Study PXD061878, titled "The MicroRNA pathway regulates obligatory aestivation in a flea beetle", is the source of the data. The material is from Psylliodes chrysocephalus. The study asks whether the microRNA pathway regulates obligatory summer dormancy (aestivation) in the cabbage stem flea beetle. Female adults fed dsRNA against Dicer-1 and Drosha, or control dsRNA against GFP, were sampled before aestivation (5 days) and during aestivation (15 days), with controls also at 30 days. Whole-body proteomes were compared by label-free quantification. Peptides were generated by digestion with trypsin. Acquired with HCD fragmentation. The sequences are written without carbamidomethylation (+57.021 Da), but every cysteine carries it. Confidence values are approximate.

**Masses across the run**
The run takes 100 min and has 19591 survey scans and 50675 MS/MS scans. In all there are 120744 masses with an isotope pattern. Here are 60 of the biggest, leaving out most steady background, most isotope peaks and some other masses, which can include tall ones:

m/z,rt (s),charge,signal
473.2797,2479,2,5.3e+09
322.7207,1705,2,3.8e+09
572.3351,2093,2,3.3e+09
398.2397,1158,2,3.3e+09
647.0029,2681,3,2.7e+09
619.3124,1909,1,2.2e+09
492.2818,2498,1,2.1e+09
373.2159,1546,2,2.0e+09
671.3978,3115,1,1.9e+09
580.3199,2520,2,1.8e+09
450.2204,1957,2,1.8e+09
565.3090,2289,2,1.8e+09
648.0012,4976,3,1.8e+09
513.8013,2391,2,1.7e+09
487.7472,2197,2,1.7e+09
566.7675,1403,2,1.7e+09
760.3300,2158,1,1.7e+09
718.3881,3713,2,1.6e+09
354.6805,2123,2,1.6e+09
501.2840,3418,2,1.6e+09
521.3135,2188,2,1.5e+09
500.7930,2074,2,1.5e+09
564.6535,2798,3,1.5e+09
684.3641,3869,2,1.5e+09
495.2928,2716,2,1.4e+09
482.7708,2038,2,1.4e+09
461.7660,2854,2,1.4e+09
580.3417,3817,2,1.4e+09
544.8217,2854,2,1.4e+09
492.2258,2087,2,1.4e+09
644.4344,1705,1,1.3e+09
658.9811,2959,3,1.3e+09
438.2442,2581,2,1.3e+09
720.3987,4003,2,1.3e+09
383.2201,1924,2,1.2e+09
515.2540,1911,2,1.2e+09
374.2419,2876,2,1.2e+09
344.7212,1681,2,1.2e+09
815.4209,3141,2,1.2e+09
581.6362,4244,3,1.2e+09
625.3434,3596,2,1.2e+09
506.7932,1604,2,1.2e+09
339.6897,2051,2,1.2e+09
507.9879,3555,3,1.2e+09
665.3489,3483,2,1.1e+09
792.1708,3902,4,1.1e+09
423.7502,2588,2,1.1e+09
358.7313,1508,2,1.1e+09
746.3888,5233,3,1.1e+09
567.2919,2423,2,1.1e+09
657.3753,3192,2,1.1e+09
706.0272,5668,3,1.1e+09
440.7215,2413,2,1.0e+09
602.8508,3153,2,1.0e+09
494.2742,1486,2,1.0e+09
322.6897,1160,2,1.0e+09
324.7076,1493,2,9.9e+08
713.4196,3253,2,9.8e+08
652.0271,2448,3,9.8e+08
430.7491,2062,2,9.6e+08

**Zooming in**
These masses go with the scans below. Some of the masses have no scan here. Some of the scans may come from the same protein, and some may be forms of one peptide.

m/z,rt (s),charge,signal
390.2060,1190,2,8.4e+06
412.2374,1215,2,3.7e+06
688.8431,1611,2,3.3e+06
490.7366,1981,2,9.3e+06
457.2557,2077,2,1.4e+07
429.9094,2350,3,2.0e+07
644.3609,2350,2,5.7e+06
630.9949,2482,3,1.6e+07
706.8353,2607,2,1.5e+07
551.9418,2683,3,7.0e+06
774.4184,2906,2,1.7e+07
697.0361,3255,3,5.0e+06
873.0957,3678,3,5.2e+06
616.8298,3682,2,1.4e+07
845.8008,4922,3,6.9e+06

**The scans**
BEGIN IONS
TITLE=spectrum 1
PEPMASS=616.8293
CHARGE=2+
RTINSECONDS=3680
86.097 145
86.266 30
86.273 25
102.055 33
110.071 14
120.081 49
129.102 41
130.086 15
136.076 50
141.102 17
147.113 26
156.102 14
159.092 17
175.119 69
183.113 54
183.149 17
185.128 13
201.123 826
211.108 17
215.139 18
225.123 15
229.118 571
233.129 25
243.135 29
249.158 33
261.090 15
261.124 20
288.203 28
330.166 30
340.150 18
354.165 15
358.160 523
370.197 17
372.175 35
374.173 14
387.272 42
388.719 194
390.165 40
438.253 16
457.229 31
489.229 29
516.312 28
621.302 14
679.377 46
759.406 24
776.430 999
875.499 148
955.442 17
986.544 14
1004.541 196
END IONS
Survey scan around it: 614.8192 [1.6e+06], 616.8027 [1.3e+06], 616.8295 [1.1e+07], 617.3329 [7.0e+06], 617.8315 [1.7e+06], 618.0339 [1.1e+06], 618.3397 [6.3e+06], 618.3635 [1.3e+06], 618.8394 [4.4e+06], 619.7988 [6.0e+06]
First choice: DIEVPYEVLR (confidence 99%)
Source protein: Sulfhydryl oxidase (PSYICH_LOCUS12, A0A9P0CI35)
Identified fragments: imm. L/I (86.097); imm. E (102.055); imm. Y (136.076); y1 (175.119); a2 (201.123); b2-H2O (211.108); internal IE-CO (215.139); internal IE-H2O (225.123); b2 (229.118); internal PY-CO (233.129); internal IE (243.135); internal PY (261.124); y2 (288.203); a3 (330.166); b3-H2O (340.150); b3 (358.160); y3 (387.272); y6(2+) (388.719); internal PYE (390.165); y7(2+) (438.253); b4 (457.229); y4 (516.312); y5 (679.377); y6-NH3 (759.406); y6 (776.430); y7 (875.499); y8 (1004.541)

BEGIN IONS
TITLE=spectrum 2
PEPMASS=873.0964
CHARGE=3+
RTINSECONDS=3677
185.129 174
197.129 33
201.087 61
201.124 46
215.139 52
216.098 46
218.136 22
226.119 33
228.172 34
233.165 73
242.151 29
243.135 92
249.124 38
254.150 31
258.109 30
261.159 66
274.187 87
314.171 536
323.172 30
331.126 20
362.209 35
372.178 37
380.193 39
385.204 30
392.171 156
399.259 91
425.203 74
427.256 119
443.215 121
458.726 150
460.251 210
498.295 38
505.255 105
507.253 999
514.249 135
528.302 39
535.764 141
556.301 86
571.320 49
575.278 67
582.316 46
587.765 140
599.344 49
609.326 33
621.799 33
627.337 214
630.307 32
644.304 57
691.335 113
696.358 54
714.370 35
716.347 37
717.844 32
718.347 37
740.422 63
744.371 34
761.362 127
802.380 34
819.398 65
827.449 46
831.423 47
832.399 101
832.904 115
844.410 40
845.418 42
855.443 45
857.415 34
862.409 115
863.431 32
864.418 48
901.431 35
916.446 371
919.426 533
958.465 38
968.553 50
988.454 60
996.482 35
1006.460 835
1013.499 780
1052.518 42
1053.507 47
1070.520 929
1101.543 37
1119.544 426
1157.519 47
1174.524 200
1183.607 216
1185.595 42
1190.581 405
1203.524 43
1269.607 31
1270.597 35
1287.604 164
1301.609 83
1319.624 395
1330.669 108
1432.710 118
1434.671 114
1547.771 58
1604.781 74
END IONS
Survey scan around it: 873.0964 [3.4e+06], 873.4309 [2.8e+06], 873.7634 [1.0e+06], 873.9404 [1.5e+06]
First choice: VKETEEQNTDIFLGPPQWLGCR (confidence 99%)
Source protein: Sulfhydryl oxidase (PSYICH_LOCUS12, A0A9P0CI35)
Identified fragments: internal NT (216.098); internal PQ (226.119); b2 (228.172); internal IF-CO (233.165); internal EQ (258.109); internal IF (261.159); internal PPQ (323.172); internal NTD (331.126); internal GPPQ (380.193); y3 (392.171); y7(2+) (458.726); y4 (505.255); y8(2+) (507.253); y9(2+) (535.764); b10(2+) (587.765); b11(2+) (644.304); y5 (691.335); b6 (716.347); b12(2+) (717.844); b12(2+) 13C (718.347); y6 (819.398); b7 (844.410); b7 13C (845.418); y7 (916.446); y8-NH3 (996.482); y8 (1013.499); y9 (1070.520); b10 (1174.524); y10 (1183.607); b11-H2O (1269.607); b11 (1287.604); y11 (1330.669); b12 (1434.671); b13 (1547.771); b14 (1604.781)
Looks chimeric with: LAEIEALSGTWDGEVR, charge 2, m/z 873.44; its peaks: b2 (185.129); y2 (274.187); b3 (314.171); b4 (427.256); y4 (460.251); b5 (556.301); y5 (575.278); b6 (627.337); b7 (740.422); y6 (761.362); b8 (827.449); y7 (862.409); y8 (919.426); y9 (1006.460); y10 (1119.544); y11 (1190.581); y12 (1319.624); y13 (1432.710)

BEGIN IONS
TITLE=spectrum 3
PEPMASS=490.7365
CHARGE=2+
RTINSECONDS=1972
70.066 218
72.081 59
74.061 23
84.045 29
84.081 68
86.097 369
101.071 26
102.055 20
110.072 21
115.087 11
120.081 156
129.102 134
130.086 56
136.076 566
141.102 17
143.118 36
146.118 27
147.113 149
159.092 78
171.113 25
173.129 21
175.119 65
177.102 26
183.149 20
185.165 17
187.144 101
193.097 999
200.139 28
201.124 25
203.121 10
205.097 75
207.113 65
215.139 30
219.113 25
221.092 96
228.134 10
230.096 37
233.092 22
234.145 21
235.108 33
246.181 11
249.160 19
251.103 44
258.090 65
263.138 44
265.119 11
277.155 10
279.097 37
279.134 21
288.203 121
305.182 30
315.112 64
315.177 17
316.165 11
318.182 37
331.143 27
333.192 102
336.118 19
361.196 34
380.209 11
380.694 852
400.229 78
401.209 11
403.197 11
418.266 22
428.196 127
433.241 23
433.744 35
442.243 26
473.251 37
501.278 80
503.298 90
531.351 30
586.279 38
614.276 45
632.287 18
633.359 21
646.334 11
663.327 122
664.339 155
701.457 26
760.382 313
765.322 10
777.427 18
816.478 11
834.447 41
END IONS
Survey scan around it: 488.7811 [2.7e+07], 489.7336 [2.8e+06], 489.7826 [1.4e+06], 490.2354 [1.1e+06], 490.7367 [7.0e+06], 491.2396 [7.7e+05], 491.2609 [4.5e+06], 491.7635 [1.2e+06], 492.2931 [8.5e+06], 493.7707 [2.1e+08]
First choice: GYPCGLWK (confidence 75%)
Source protein: Sulfhydryl oxidase (PSYICH_LOCUS12, A0A9P0CI35), if the peptide is right
Identified fragments: imm. P (70.066); imm. K-NH3 (84.081); imm. L/I (86.097); y1-H2O (129.102); y1-NH3 (130.086); imm. Y (136.076); internal GL-CO (143.118); y1 (147.113); imm. W (159.092); internal GL (171.113); a2 (193.097); b2 (221.092); internal PC-CO (230.096); internal PC (258.090); internal PCG (315.112); y2-NH3 (316.165); internal CGL (331.143); y2 (333.192); y6(2+) (380.694); internal PCGL (428.196); y4 (503.298); internal PCGLW (614.276); y5 (663.327); y6 (760.382)
Looks chimeric with: YDGIILASK, charge 2, m/z 490.28; its peaks: y2 (234.145); b2 (279.097); y3 (305.182); b3 (336.118); y4 (418.266); y5 (531.351); y7 (701.457); y8 (816.478)

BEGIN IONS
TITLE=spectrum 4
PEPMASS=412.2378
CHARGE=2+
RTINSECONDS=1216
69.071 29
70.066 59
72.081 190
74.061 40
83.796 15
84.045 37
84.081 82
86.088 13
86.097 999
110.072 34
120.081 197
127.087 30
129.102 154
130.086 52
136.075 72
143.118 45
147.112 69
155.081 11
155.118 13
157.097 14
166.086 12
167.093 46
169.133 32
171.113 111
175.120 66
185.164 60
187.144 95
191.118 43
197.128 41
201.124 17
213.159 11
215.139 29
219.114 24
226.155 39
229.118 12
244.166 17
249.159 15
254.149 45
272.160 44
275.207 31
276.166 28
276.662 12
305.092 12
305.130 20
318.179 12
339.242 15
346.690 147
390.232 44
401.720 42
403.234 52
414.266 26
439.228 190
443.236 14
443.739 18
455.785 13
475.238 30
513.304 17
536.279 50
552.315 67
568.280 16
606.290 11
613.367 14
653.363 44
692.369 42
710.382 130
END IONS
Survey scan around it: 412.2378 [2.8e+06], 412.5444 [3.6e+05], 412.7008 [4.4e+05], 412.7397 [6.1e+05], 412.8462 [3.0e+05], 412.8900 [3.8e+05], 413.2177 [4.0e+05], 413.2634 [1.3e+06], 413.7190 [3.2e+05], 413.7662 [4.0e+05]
First choice: IGTIYTR (confidence 99%)
Source protein: Small ribosomal subunit protein mS23 (PSYICH_LOCUS9490, A0A9P0CY73)
Identified fragments: imm. T (74.061); imm. L/I (86.097); imm. Y (136.075); a2 (143.118); b2 (171.113); y1 (175.120); internal TI-CO (187.144); internal TI-H2O (197.128); internal TI (215.139); a3 (244.166); b3-H2O (254.149); b3 (272.160); y2 (276.166); y4(2+) (276.662); y5-H2O(2+) (318.179); y6-H2O(2+) (346.690); p-H2O(2+) (403.234); y3 (439.228); y4 (552.315); y5 (653.363); y6-H2O (692.369); y6 (710.382)

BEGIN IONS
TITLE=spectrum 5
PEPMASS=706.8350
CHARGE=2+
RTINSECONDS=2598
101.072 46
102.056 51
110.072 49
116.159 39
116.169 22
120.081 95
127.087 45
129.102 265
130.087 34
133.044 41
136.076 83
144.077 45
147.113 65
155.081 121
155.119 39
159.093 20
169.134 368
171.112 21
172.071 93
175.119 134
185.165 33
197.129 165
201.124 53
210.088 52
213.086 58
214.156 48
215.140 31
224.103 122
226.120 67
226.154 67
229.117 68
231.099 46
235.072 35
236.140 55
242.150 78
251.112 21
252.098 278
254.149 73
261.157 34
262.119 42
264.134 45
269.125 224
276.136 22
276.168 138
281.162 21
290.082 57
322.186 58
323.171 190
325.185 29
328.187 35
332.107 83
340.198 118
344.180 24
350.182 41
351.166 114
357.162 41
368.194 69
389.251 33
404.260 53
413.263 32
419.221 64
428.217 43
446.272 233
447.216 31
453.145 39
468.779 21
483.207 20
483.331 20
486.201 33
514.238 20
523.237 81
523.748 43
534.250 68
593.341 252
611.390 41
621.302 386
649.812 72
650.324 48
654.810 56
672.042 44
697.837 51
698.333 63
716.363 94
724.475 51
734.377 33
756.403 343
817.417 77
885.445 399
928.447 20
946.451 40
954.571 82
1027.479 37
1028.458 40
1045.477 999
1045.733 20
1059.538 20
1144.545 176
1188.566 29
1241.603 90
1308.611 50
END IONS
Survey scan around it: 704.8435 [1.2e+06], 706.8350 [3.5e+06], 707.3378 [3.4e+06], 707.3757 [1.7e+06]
First choice: NGPVCEYFGITR (confidence 99%)
Source protein: Sulfhydryl oxidase (PSYICH_LOCUS12, A0A9P0CI35)
Identified fragments: imm. E (102.056); imm. F (120.081); internal GP-CO (127.087); imm. C(cam) (133.044); imm. Y (136.076); a2 (144.077); internal GP (155.081); internal PV-CO (169.134); internal GI (171.112); b2 (172.071); y1 (175.119); internal PV (197.129); internal IT (215.140); b3-H2O (251.112); b3-NH3 (252.098); internal GPV (254.149); b3 (269.125); y2 (276.168); internal CE (290.082); a4 (340.198); b4-H2O (350.182); b4-NH3 (351.166); internal PVC (357.162); b4 (368.194); y3 (389.251); y4 (446.272); internal CEY (453.145); internal PVCE (486.201); y8-H2O(2+) (514.238); y8(2+) (523.237); y5 (593.341); y10(2+) (621.302); y11(2+) (649.812); y6 (756.403); y7 (885.445); y8-NH3 (1028.458); y8 (1045.477); y9 (1144.545); y10 (1241.603)

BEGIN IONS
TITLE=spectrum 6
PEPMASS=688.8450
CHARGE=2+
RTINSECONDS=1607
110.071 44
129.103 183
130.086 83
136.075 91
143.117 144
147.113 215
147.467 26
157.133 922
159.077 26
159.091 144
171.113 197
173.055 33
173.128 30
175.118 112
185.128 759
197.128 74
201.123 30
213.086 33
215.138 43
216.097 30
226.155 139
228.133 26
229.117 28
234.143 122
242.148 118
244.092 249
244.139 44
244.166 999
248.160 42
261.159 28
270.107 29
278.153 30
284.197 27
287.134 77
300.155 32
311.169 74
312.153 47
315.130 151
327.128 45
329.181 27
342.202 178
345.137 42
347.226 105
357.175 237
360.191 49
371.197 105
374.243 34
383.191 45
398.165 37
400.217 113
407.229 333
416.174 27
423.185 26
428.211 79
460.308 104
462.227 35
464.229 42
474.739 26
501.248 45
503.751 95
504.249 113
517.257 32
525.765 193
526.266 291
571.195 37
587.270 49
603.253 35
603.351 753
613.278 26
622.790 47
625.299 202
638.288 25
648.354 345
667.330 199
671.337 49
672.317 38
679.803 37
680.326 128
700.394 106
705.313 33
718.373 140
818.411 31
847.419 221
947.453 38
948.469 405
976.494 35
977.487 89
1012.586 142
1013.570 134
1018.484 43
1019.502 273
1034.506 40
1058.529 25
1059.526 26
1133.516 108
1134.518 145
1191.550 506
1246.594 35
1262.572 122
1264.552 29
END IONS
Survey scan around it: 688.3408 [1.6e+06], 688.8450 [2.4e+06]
First choice: LAGDATEDPVYPK at M+1 (confidence 99%)
Source protein: Sulfhydryl oxidase (PSYICH_LOCUS12, A0A9P0CI35)
Identified fragments: y1-H2O (129.103); y1-NH3 (130.086); imm. Y (136.075); y1 (147.113); a2 (157.133); internal GD (173.055); b2 (185.128); internal PV (197.128); internal DP (213.086); y2-H2O (226.155); b3 (242.148); internal AGD (244.092); y2 (244.166); internal DPV (312.153); internal AGDA (315.130); a4 (329.181); internal GDAT (345.137); b4 (357.175); internal PVY (360.191); a5 (400.217); y3 (407.229); b5 (428.211); y8(2+) (474.739); y9-H2O(2+) (501.248); y11-H2O(2+) (587.270); y5 (603.351); y12-H2O(2+) (622.790); y6 (718.373); y7 (847.419); y8 (948.469); y9 (1019.502); y10 (1134.518); y11 (1191.550); y12 (1262.572)

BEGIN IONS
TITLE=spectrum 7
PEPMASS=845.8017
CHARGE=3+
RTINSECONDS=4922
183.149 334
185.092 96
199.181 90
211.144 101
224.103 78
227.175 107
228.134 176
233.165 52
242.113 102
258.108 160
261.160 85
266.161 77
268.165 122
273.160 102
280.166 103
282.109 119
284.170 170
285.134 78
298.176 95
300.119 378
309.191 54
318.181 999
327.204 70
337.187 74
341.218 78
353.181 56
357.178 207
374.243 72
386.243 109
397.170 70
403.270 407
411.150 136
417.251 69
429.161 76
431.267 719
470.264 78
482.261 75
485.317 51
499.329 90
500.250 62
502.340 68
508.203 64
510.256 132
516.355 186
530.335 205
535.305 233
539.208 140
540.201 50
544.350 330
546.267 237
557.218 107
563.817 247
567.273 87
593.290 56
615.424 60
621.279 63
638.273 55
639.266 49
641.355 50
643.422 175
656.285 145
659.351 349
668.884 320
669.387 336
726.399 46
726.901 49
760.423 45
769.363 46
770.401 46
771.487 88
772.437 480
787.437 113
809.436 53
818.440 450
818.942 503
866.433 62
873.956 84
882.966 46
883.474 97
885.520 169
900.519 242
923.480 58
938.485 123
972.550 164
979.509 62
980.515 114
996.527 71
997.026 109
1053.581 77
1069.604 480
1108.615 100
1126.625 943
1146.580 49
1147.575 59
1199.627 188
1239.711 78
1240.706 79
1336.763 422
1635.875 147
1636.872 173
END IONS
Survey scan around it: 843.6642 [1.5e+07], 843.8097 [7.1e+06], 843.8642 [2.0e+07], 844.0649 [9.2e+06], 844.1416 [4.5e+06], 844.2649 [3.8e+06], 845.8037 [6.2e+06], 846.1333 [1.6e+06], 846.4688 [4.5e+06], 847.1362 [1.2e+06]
First choice: LGFLIVQEPSDPIGPSIILDFHK (confidence 99%)
Source protein: Sulfhydryl oxidase (PSYICH_LOCUS12, A0A9P0CI35)
Identified fragments: internal PI-CO (183.149); internal PS (185.092); internal LI-CO (199.181); internal PI (211.144); internal GPS-H2O (224.103); internal LI (227.175); internal VQ (228.134); internal FL-CO (233.165); internal GPS (242.113); internal QE (258.108); internal FL (261.160); y2-H2O (266.161); internal PIG (268.165); internal PSI-H2O (280.166); internal PSD-H2O (282.109); y2 (284.170); internal FH (285.134); internal PSI (298.176); internal PSD (300.119); b3 (318.181); internal IVQ (341.218); internal VQE (357.178); internal FLI (374.243); internal PSDP (397.170); a4 (403.270); internal EPSD (429.161); b4 (431.267); internal IVQE (470.264); internal PSDPI (510.256); a5 (516.355); y9(2+) (535.305); b5 (544.350); y4 (546.267); y10(2+) (563.817); a6 (615.424); b6 (643.422); y5 (659.351); y12(2+) (668.884); y12(2+) 13C (669.387); y13(2+) (726.399); y13(2+) 13C (726.901); y6 (772.437); y15-H2O(2+) (809.436); y15(2+) (818.440); y15(2+) 13C (818.942); y16-H2O(2+) (873.956); y16(2+) (882.966); y16(2+) 13C (883.474); y7 (885.520); b8 (900.519); y17-NH3(2+) (938.485); y8 (972.550); y18(2+) (996.527); y18(2+) 13C (997.026); y9 (1069.604); y10-H2O (1108.615); y10 (1126.625); b11 (1199.627); y11 (1239.711); y11 13C (1240.706); y12 (1336.763); y15 (1635.875); y15 13C (1636.872)

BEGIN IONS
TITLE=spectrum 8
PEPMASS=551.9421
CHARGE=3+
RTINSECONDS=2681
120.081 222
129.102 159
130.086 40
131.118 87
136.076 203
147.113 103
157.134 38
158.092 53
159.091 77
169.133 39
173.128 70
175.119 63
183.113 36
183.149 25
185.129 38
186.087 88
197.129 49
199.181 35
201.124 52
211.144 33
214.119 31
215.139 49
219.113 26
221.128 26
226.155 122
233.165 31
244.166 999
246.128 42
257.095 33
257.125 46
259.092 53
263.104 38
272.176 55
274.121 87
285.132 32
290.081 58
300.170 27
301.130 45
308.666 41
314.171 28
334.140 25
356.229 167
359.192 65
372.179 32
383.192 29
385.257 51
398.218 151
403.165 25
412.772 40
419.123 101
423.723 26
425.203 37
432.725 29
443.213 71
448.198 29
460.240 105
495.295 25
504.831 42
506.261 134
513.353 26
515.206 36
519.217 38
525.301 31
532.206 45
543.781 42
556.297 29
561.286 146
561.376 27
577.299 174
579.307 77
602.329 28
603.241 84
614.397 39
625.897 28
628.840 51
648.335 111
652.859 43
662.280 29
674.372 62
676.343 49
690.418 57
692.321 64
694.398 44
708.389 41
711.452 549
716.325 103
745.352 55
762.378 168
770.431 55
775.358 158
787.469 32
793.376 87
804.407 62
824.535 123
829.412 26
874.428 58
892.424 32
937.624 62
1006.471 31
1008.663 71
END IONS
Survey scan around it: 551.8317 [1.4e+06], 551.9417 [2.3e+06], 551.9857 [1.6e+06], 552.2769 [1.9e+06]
First choice: LFHYMTVNAAFDPK (confidence 99%)
Source protein: Sulfhydryl oxidase (PSYICH_LOCUS12, A0A9P0CI35)
Identified fragments: imm. F (120.081); y1-H2O (129.102); y1-NH3 (130.086); imm. Y (136.076); y1 (147.113); y2-H2O (226.155); a2 (233.165); y2 (244.166); internal NAA (257.125); internal AFD (334.140); y3 (359.192); b3 (398.218); internal FHY (448.198); y4 (506.261); b4 (561.286); y5 (577.299); y6 (648.335); b5 (692.321); y7-NH3 (745.352); y7 (762.378); b6-H2O (775.358); b6 (793.376); b7-H2O (874.428)
Looks chimeric with: ICEEIAIIPTKPLR, charge 3, m/z 551.65; its peaks: y1 (175.119); b2 (274.121); y3 (385.257); b3 (403.165); y4 (513.353); b4 (532.206); y5 (614.397); y6 (711.452); b6 (716.325); y7 (824.535); b7 (829.412); y8 (937.624); y9 (1008.663)

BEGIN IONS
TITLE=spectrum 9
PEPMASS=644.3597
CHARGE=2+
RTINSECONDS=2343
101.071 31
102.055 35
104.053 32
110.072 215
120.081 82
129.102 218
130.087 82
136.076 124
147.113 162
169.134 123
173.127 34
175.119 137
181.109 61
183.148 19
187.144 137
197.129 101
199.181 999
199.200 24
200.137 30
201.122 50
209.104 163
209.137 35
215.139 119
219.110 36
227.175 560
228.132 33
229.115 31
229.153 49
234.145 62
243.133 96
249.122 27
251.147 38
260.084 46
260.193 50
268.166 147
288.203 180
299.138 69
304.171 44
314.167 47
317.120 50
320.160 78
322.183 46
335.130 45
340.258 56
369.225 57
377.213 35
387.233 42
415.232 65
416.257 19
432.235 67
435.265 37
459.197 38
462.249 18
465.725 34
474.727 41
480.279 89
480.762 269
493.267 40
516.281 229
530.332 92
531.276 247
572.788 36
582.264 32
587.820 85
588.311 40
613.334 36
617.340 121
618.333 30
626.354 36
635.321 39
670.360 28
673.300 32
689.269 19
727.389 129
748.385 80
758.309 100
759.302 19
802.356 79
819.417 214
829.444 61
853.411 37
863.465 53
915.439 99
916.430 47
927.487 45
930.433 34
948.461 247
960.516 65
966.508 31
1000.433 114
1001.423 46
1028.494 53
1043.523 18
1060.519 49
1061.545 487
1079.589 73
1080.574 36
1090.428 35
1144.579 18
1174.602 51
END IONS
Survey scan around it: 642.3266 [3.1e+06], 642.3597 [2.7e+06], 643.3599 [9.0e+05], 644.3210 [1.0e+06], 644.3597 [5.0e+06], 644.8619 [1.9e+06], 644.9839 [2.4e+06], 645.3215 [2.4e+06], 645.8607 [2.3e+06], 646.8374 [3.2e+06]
First choice: IILEAMHGYIK (confidence 99%)
Source protein: Sulfhydryl oxidase (PSYICH_LOCUS12, A0A9P0CI35)
Identified fragments: imm. E (102.055); imm. M (104.053); imm. H (110.072); y1-H2O (129.102); y1-NH3 (130.087); imm. Y (136.076); y1 (147.113); a2 (199.181); internal LE-CO (215.139); b2 (227.175); internal LE (243.133); y2 (260.193); b3 (340.258); y8-H2O(2+) (465.725); y4 (480.279); y9(2+) (531.276); y10(2+) (587.820); y5 (617.340); y6 (748.385); y7 (819.417); y8 (948.461); y9 (1061.545)

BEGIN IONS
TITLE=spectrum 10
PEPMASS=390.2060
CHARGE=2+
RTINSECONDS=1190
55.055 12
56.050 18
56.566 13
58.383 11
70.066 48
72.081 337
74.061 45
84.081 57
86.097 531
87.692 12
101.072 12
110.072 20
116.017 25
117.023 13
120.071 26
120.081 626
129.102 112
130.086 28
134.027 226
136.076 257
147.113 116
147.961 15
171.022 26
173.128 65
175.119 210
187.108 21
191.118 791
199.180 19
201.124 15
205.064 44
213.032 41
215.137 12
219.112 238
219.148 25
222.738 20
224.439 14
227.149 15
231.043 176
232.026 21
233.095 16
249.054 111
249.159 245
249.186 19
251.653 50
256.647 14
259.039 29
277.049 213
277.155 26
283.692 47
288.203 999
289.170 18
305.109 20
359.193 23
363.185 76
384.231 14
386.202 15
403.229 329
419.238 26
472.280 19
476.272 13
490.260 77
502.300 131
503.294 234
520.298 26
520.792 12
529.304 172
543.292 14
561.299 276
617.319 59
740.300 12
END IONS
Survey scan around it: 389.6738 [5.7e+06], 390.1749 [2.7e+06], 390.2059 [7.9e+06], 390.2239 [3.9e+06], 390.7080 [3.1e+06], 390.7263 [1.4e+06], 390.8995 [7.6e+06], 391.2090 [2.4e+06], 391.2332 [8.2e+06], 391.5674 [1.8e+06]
First choice: AFASDIR (confidence 95%)
Source protein: Sulfhydryl oxidase (PSYICH_LOCUS12, A0A9P0CI35)
Identified fragments: imm. L/I (86.097); imm. F (120.081); y1 (175.119); a2 (191.118); b2 (219.112); y2 (288.203); y3-NH3 (386.202); y3 (403.229); y4 (490.260); y5-H2O (543.292); y5 (561.299)

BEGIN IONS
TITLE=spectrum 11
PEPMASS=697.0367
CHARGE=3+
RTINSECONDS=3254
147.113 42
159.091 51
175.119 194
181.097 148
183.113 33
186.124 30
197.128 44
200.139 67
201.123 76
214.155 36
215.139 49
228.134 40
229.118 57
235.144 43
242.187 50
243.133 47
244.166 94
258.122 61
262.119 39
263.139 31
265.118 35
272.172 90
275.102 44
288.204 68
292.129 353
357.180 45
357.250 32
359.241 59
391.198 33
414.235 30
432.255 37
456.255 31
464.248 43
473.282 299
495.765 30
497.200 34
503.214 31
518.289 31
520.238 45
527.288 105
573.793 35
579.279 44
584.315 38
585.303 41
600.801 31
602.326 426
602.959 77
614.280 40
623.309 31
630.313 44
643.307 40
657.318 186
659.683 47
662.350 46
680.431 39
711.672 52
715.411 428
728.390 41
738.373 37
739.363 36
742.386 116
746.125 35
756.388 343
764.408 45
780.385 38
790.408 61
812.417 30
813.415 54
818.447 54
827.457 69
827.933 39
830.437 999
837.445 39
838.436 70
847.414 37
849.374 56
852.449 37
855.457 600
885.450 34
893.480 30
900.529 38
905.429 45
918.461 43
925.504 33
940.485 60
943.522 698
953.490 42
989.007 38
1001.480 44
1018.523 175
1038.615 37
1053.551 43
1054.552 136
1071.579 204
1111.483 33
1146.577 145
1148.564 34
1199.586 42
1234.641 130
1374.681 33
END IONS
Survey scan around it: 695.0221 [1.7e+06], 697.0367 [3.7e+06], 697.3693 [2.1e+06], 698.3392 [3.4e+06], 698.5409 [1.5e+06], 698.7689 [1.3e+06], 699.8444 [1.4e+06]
First choice: IKENGDVVYQLDLENALR (confidence 99%)
Source protein: Sulfhydryl oxidase (PSYICH_LOCUS12, A0A9P0CI35)
Identified fragments: y1 (175.119); internal LD-CO (201.123); internal LE-CO (215.139); internal LD (229.118); b2 (242.187); internal LE (243.133); b5-NH3(2+) (263.139); y2 (288.204); internal YQ (292.129); internal QLD (357.180); y3 (359.241); internal VYQ (391.198); y4-NH3 (456.255); y4 (473.282); internal YQLD (520.238); y9-H2O(2+) (527.288); b10(2+) (573.793); y5-H2O (584.315); y5-NH3 (585.303); y5 (602.326); b6 (657.318); y6 (715.411); a7 (728.390); b7-H2O (738.373); b7-NH3 (739.363); b7 (756.388); y7-NH3 (813.415); y7 (830.437); b8-H2O (837.445); b8-NH3 (838.436); b8 (855.457); y8-H2O (925.504); y8 (943.522); b9 (1018.523); y9-NH3 (1054.552); y9 (1071.579); b10 (1146.577); y10 (1234.641); b12 (1374.681)

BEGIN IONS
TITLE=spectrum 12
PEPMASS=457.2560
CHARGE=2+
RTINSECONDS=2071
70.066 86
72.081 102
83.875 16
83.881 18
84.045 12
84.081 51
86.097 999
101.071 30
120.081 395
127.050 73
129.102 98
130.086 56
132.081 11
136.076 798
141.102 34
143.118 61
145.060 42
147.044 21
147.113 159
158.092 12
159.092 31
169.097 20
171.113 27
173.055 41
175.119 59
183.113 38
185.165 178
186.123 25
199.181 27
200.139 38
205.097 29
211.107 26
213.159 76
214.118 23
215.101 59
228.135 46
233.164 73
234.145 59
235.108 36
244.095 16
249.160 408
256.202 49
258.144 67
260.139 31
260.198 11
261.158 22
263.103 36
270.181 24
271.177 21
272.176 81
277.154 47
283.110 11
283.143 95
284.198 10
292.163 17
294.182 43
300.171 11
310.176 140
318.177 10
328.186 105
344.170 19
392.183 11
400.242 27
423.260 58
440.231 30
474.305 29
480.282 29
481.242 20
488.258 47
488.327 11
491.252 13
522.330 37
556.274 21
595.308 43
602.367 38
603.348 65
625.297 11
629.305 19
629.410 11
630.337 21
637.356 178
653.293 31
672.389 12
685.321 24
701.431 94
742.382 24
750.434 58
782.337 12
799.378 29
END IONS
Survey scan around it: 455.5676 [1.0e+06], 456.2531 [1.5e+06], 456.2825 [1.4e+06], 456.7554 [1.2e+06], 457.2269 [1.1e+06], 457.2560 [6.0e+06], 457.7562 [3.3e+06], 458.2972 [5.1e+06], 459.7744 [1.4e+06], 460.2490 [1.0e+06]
First choice: YIDVLYK (confidence 99%)
Source protein: Sulfhydryl oxidase (PSYICH_LOCUS12, A0A9P0CI35)
Identified fragments: imm. V (72.081); imm. K-NH3 (84.081); imm. L/I (86.097); y1-H2O (129.102); y1-NH3 (130.086); imm. Y (136.076); y1 (147.113); internal VL-CO (185.165); internal VL (213.159); internal DV (215.101); a2 (249.160); b2 (277.154); y2-H2O (292.163); y2 (310.176); internal IDV (328.186); b3 (392.183); y3 (423.260); b4 (491.252); y4 (522.330); y5 (637.356); y6 (750.434)

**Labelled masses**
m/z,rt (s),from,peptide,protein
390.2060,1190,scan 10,AFASDIR,Sulfhydryl oxidase (A0A9P0CI35)
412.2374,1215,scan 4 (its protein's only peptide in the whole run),IGTIYTR,Small ribosomal subunit protein mS23 (A0A9P0CY73) (rests on one peptide)
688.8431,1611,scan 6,LAGDATEDPVYPK at M+1,Sulfhydryl oxidase (A0A9P0CI35)
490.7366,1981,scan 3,GYPCGLWK (uncertain),"Sulfhydryl oxidase (A0A9P0CI35), if the peptide is right"
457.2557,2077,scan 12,YIDVLYK,Sulfhydryl oxidase (A0A9P0CI35)
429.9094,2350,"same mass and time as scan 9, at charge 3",IILEAMHGYIK,Sulfhydryl oxidase (A0A9P0CI35)
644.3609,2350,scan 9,IILEAMHGYIK,Sulfhydryl oxidase (A0A9P0CI35)
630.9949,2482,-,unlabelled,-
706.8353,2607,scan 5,NGPVCEYFGITR,Sulfhydryl oxidase (A0A9P0CI35)
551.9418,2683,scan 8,LFHYMTVNAAFDPK,Sulfhydryl oxidase (A0A9P0CI35)
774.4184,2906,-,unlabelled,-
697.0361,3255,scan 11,IKENGDVVYQLDLENALR,Sulfhydryl oxidase (A0A9P0CI35)
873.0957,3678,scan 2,VKETEEQNTDIFLGPPQWLGCR,Sulfhydryl oxidase (A0A9P0CI35)
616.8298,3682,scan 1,DIEVPYEVLR,Sulfhydryl oxidase (A0A9P0CI35)
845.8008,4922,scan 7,LGFLIVQEPSDPIGPSIILDFHK,Sulfhydryl oxidase (A0A9P0CI35)

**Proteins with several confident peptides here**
- Scans 1, 2, 5, 6, 7, 8, 9, 10, 11 and 12: 10 peptides of Sulfhydryl oxidase (PSYICH_LOCUS12, A0A9P0CI35). These scans cover residues 86-92, 110-121, 195-217, 275-284, 309-326, 350-356, 390-411, 427-440, 449-459 and 504-516 of its 608 residues. Scan 3 may belong here too.